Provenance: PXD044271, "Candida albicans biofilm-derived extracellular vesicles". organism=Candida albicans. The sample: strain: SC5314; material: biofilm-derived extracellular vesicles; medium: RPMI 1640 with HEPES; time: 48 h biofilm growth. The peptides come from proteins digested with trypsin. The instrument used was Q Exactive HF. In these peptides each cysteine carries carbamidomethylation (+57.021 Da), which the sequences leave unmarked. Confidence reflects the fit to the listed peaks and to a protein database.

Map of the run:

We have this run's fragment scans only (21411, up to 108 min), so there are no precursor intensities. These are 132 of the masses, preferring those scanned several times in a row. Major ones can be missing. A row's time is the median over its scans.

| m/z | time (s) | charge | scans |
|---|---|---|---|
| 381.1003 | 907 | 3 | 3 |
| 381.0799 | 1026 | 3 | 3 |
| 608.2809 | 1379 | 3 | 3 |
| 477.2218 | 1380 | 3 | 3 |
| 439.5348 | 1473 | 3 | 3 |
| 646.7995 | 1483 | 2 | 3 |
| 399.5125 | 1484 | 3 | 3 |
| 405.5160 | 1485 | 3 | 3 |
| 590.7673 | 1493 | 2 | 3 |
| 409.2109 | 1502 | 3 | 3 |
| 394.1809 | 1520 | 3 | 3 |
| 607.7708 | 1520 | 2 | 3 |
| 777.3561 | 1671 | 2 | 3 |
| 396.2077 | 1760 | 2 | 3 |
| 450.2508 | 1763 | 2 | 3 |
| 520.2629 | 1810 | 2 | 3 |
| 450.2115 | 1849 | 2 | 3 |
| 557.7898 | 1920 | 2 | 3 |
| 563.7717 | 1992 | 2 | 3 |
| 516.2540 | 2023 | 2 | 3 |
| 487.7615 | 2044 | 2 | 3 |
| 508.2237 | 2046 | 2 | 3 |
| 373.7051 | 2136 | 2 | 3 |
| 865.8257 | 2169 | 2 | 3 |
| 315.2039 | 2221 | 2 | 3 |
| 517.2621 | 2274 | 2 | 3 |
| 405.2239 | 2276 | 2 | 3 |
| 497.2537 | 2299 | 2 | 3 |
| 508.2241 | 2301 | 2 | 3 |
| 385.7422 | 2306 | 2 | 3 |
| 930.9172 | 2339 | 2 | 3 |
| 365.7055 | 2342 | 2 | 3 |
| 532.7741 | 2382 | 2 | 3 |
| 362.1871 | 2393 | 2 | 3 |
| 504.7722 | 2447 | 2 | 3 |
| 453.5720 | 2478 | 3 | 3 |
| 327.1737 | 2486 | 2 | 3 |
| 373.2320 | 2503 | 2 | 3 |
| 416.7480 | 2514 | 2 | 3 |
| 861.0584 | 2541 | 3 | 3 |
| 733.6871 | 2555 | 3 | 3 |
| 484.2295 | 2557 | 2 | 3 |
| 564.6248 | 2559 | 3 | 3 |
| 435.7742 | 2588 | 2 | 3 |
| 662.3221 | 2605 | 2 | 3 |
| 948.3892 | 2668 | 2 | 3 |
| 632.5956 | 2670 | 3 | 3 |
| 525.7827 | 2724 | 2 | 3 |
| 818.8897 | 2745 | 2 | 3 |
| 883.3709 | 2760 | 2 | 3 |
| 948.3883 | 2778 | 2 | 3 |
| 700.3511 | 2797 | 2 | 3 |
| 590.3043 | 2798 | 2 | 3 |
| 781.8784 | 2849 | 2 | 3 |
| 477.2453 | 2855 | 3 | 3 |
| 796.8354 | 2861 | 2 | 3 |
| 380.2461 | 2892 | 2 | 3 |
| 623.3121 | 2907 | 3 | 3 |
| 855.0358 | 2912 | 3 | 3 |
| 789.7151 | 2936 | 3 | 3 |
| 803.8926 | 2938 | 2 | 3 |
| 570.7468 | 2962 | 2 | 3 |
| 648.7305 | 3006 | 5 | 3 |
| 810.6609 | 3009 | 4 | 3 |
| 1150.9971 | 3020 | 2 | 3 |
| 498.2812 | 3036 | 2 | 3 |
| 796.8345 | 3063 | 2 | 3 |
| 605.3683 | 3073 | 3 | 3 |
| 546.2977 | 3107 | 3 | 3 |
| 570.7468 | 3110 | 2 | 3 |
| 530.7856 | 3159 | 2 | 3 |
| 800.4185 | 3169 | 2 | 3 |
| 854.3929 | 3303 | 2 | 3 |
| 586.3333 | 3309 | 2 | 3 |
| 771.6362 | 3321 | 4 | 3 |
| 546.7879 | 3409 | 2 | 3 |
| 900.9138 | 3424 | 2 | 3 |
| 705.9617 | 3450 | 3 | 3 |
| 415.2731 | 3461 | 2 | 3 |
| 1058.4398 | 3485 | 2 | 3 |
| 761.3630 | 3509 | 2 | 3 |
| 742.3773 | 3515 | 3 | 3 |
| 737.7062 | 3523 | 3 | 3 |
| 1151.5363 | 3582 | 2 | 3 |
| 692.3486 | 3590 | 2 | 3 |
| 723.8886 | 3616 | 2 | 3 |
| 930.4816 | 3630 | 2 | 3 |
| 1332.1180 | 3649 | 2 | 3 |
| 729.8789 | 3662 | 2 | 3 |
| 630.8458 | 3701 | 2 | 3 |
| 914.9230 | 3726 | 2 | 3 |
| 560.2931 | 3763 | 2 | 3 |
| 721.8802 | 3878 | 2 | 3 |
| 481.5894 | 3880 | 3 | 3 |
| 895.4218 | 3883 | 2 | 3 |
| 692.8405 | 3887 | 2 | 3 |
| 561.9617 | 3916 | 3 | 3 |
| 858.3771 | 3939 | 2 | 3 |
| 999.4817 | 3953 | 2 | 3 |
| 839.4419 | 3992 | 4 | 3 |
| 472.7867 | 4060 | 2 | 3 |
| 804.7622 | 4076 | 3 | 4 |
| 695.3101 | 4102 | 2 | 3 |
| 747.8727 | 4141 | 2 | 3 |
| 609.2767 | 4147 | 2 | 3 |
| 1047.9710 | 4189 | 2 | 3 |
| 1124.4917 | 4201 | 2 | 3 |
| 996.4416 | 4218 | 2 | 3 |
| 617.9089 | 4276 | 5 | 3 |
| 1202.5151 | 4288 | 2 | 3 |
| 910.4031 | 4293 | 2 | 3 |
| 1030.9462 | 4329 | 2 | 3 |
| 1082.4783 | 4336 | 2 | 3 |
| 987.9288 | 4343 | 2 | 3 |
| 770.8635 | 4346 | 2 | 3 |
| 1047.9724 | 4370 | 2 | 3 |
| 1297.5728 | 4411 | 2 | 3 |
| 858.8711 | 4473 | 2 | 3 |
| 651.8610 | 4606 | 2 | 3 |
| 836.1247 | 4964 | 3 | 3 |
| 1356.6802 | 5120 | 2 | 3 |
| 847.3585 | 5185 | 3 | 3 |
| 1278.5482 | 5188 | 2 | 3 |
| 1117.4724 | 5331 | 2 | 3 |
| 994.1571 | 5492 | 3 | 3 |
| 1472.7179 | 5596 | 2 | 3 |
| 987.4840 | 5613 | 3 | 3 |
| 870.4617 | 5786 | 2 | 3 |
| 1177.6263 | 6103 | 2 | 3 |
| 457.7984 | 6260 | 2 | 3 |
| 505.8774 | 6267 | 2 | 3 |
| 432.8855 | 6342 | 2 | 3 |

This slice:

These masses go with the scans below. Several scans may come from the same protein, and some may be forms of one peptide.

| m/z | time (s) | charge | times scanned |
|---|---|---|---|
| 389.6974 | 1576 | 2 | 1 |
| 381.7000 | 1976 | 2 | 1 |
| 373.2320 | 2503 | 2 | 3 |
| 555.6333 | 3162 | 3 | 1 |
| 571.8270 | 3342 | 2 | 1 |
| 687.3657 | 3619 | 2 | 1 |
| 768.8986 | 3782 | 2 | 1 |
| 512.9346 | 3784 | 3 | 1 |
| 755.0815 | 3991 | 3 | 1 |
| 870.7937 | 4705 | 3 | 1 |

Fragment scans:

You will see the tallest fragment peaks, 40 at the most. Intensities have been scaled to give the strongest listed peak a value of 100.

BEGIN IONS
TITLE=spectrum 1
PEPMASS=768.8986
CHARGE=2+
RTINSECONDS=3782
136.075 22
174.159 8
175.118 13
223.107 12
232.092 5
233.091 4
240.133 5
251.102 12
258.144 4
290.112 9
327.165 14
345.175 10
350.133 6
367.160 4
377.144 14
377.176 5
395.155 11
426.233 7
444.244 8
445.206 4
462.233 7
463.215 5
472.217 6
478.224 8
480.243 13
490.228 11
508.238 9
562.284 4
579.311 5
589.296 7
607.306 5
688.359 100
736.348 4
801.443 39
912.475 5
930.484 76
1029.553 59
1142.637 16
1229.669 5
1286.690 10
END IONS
Proposed peptides:
1. YSGSLVELPITSDR, 99%
Fragment matches:
- y_6, 688.359
- y_8, 930.484
- y_9, 1029.553
- y_7, 801.443
- Y immonium, 136.075
- y_10, 1142.637
- b_4-H2O, 377.144
- a_5, 480.243
- y_1, 175.118
- b_2, 251.102
- a_2, 223.107
- b_5-H2O, 490.228
- b_4, 395.155
- y_12, 1286.690
- internal SGSL, 345.175
- b_3-H2O, 290.112
- b_5, 508.238
- y_4, 478.224
- b_6-H2O, 589.296
- internal GSL-H2O, 240.133
- b_6, 607.306
- a_6, 579.311
- y_8-H2O, 912.475
- internal SGS, 232.092
- y_3, 377.176
- y_11, 1229.669
- a_4, 367.160
- internal GSL, 258.144
- b_7, 736.348
- b_2-H2O, 233.091

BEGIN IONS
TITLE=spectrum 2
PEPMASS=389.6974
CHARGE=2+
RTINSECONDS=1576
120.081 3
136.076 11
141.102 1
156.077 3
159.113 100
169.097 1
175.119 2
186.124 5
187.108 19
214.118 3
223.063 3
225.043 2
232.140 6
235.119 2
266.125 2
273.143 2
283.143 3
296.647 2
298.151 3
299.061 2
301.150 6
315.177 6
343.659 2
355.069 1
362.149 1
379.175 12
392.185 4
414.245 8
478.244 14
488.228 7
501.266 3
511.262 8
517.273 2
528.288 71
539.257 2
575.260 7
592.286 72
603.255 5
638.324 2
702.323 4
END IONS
Proposed peptides:
1. SVNVM[Oxidation]GR, 99%
Fragment matches:
- a_2, 159.113
- y_5, 592.286
- y_5-CH4SO, 528.288
- b_2, 187.108
- y_4, 478.244
- y_3, 379.175
- y_4-CH4SO, 414.245
- y_5-NH3, 575.260
- y_3-CH4SO, 315.177
- y_2, 232.140
- b_3, 301.150
- internal VN-CO, 186.124
- internal VN, 214.118
- b_3-H2O, 283.143
- y_1, 175.119
- y_5++, 296.647
- b_2-H2O, 169.097
- y_3-NH3, 362.149

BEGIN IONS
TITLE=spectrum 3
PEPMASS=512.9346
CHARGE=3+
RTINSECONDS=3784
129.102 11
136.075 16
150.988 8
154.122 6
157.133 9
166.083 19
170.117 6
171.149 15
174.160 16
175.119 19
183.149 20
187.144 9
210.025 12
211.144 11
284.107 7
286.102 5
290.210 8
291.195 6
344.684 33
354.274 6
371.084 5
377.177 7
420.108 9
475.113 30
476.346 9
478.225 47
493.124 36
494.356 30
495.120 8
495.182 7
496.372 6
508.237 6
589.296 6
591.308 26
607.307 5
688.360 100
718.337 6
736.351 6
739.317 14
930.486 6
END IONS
The same neutral mass as scan 1, in a different charge state and at about the same time. The peaks in common include scan 1's b_5, b_6, b_7, y_1, y_3, y_4, y_6 and y_8.
Proposed peptides:
1. YSGSLVELPITSDR, 99%
Fragment matches:
- y_6, 688.360
- y_4, 478.225
- y_6++, 344.684
- y_5, 591.308
- internal LP-CO, 183.149
- y_1, 175.119
- Y immonium, 136.075
- internal LP, 211.144
- y_3, 377.177
- b_5, 508.237
- b_6-H2O, 589.296
- b_7-H2O, 718.337
- y_8, 930.486
- b_7, 736.351
- b_6, 607.307

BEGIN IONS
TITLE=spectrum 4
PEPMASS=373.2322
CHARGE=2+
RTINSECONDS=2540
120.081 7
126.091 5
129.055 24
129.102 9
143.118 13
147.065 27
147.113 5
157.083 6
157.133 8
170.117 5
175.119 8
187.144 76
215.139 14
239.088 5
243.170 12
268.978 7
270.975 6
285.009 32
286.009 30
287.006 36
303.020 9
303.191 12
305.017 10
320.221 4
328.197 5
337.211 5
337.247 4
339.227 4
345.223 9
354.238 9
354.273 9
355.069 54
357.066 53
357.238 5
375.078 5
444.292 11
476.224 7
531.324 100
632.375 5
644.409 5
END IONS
Proposed peptides:
1. TLSVGLR, 98%
Fragment matches:
- y_5, 531.324
- a_2, 187.144
- b_2, 215.139
- y_4, 444.292
- y_3, 345.223
- y_1, 175.119
- y_3-NH3, 328.197
- y_6, 644.409

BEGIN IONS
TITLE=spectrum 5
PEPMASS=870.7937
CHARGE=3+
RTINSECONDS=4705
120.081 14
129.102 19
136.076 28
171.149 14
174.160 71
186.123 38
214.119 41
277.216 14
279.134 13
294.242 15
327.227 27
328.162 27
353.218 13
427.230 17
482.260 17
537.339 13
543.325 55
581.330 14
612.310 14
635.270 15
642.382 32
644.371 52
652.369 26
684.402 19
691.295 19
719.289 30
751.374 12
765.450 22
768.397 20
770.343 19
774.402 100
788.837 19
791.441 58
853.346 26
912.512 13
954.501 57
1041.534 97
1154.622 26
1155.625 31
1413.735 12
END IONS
Proposed peptides:
1. NVNVNAGVLLDSGTTISYFTPSIAR at M+1, 99%
Fragment matches:
- y_9, 1041.534
- y_7, 791.441
- y_8, 954.501
- y_5, 543.325
- y_6, 644.371
- b_2, 214.119
- a_2, 186.123
- y_10 isotope, 1155.625
- Y immonium, 136.076
- b_3, 328.162
- y_10, 1154.622
- b_8, 768.397
- b_4, 427.230
- F immonium, 120.081
- b_6, 612.310
- y_13, 1413.735
- b_8-NH3, 751.374

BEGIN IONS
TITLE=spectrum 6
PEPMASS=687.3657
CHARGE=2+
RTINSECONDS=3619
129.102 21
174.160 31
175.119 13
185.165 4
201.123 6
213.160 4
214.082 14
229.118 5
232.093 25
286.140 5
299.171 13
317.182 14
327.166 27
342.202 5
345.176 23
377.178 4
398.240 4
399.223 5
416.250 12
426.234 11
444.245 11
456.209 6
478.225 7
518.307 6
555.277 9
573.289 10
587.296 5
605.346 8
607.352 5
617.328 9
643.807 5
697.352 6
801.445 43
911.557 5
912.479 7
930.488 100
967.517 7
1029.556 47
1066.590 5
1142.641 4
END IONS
Against scan 3, this peptide measures about 163.07 Da lighter. Shared peaks include scan 3's y_1, y_3, y_4 and y_8. Moved by the same mass: scan 3's b_5 to 345.176 (b_4 here), b_6 to 444.245 (b_5 here), b_7 to 573.289 (b_6 here).
Proposed peptides:
1. SGSLVELPITSDR, 99%
Fragment matches:
- y_8, 930.488
- y_9, 1029.556
- y_7, 801.445
- b_4-H2O, 327.166
- b_3, 232.093
- b_4, 345.176
- b_3-H2O, 214.082
- a_4, 317.182
- y_1, 175.119
- a_5, 416.250
- b_5-H2O, 426.234
- b_5, 444.245
- b_6, 573.289
- b_6-H2O, 555.277
- y_8-H2O, 912.479
- y_4, 478.225
- internal SL, 201.123
- internal LVE, 342.202
- internal VE, 229.118
- internal PITS, 399.223
- internal LV-CO, 185.165
- y_3, 377.178
- y_10, 1142.641
- internal LV, 213.160

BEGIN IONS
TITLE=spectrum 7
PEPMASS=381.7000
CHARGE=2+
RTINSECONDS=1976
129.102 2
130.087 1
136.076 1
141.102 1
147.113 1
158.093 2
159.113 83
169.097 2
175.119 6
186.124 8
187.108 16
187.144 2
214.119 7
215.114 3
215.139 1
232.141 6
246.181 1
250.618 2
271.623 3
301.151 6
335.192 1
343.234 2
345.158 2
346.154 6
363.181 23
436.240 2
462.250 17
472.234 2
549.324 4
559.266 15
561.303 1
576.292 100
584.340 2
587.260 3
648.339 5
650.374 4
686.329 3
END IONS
Against scan 2, the neutral mass is about 15.99 Da lighter. Shared peaks include scan 2's b_2, b_3, y_1 and y_2. Shifted by that mass: scan 2's y_3 to 363.181, y_4 to 462.250, y_5 to 576.292.
Proposed peptides:
1. SVNVMGR, 99%
Fragment matches:
- y_5, 576.292
- a_2, 159.113
- y_3, 363.181
- y_4, 462.250
- b_2, 187.108
- y_5-NH3, 559.266
- internal VN-CO, 186.124
- internal VN, 214.119
- y_1, 175.119
- y_2, 232.141
- y_3-NH3, 346.154
- b_3, 301.151
- y_2-NH3, 215.114
- y_1-NH3, 158.093
- internal NVM, 345.158
- b_2-H2O, 169.097

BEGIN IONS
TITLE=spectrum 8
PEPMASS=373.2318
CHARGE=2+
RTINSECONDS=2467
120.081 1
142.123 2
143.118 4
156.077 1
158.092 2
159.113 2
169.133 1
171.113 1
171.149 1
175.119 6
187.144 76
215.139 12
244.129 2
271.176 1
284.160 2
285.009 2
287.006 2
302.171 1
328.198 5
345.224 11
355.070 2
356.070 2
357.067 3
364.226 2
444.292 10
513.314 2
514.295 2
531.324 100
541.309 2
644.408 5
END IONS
The same precursor as scan 4. The peaks in common include that scan's b_2, y_1, y_3, y_4, y_5 and y_6.
Proposed peptides:
1. TLSVGLR, 99%
Fragment matches:
- y_5, 531.324
- a_2, 187.144
- b_2, 215.139
- y_3, 345.224
- y_4, 444.292
- y_1, 175.119
- y_3-NH3, 328.198
- y_6, 644.408
- internal GL-CO, 143.118
- y_5-H2O, 513.314
- b_3-H2O, 284.160
- y_1-NH3, 158.092
- internal SVG, 244.129
- y_5-NH3, 514.295
- parent-H2O++, 364.226
- b_3, 302.171
- internal GL, 171.113
- y_2-NH3, 271.176

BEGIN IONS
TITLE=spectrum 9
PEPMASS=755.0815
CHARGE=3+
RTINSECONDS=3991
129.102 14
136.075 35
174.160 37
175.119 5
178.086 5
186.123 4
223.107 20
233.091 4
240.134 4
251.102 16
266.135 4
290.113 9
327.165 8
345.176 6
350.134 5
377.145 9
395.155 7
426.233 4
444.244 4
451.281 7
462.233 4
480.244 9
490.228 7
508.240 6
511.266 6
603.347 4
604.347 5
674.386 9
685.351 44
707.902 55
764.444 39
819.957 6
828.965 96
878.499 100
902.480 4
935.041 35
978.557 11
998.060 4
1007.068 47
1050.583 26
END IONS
Against scan 1, this peptide measures about 726.44 Da heavier. Recurring here: that scan's b_2, b_4, b_5 and y_1.
Proposed peptides:
1. YSGSLVELPITSDRTLSVGLR, 99%
Fragment matches:
- y_16++, 878.499
- y_15++, 828.965
- y_13++, 707.902
- y_19++, 1007.068
- y_14++, 764.444
- y_17++, 935.041
- Y immonium, 136.075
- y_20++, 1050.583
- a_2, 223.107
- b_2, 251.102
- y_18++, 978.557
- b_4-H2O, 377.145
- a_5, 480.244
- b_3-H2O, 290.113
- y_8++, 451.281
- b_5-H2O, 490.228
- b_4, 395.155
- b_5, 508.240
- y_15-H2O++, 819.957
- internal SGSL, 345.176
- y_1, 175.119
- y_19-H2O++, 998.060
- b_2-H2O, 233.091

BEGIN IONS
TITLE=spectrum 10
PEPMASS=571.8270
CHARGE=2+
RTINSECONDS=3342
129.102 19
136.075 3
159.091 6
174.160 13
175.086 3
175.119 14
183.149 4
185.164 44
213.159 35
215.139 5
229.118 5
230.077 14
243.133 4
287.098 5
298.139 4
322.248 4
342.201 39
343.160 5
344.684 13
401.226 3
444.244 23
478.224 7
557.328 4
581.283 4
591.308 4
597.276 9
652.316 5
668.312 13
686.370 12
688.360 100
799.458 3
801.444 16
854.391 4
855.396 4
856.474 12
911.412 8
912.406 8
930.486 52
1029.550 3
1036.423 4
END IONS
Against scan 6, the neutral mass is about 231.08 Da lighter. The peaks in common include scan 6's y_1, y_4, y_7, y_8 and y_9.
Proposed peptides:
1. LVELPITSDR, 99%
Fragment matches:
- y_6, 688.360
- y_8, 930.486
- a_2, 185.164
- b_3, 342.201
- b_2, 213.159
- y_7, 801.444
- y_1, 175.119
- y_6++, 344.684
- y_4, 478.224
- internal IT, 215.139
- internal VE, 229.118
- internal EL, 243.133
- y_5, 591.308
- y_7++, 401.226
- y_9, 1029.550

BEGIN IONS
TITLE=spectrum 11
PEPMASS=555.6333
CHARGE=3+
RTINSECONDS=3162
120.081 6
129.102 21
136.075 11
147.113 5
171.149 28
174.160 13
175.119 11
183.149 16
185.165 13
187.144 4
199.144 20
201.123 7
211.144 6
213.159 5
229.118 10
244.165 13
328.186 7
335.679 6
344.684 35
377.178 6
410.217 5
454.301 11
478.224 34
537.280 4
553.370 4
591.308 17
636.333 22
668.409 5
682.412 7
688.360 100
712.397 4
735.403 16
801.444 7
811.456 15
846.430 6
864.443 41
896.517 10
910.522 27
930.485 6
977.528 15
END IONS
Compared with scan 1, this peptide measures about 128.10 Da heavier. Recurring here: that scan's y_1, y_3, y_4, y_6, y_7 and y_8. Moved by the same mass: scan 1's b_5 to 636.333 (b_6 here), b_6 to 735.403 (b_7 here), b_7 to 864.443 (b_8 here).
Proposed peptides:
1. KYSGSLVELPITSDR, 99%
Fragment matches:
- y_6, 688.360
- b_8, 864.443
- y_6++, 344.684
- y_4, 478.224
- b_6, 636.333
- y_5, 591.308
- b_7, 735.403
- internal LP-CO, 183.149
- b_9, 977.528
- internal LV-CO, 185.165
- Y immonium, 136.075
- y_1, 175.119
- internal VE, 229.118
- internal SL, 201.123
- y_7, 801.444
- y_8, 930.485
- internal LP, 211.144
- b_8-H2O, 846.430
- y_6-H2O++, 335.679
- y_3, 377.178
- internal LV, 213.159

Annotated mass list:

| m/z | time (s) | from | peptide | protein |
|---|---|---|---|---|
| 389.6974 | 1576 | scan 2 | SVNVM[Oxidation]GR | SAP6 |
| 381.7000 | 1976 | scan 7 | SVNVMGR | SAP6 |
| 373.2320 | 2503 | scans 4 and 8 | TLSVGLR | SAP6 (or a close relative) |
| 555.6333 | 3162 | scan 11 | KYSGSLVELPITSDR | SAP6 |
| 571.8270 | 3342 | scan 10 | LVELPITSDR | SAP6 |
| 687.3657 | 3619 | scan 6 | SGSLVELPITSDR | SAP6 |
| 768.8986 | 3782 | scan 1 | YSGSLVELPITSDR | SAP6 |
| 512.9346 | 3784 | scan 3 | YSGSLVELPITSDR | SAP6 |
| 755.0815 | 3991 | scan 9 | YSGSLVELPITSDRTLSVGLR | SAP6 |
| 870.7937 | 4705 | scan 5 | NVNVNAGVLLDSGTTISYFTPSIAR at M+1 | SAP6 |

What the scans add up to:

- Scans 1, 2, 3, 4, 5, 6, 7, 8, 9, 10 and 11: 8 peptides of Secreted aspartic protease 6 (SAP6, P43095). These scans cover residues 255-308 of its 418 residues. 1 of the peptides could also come from a close relative.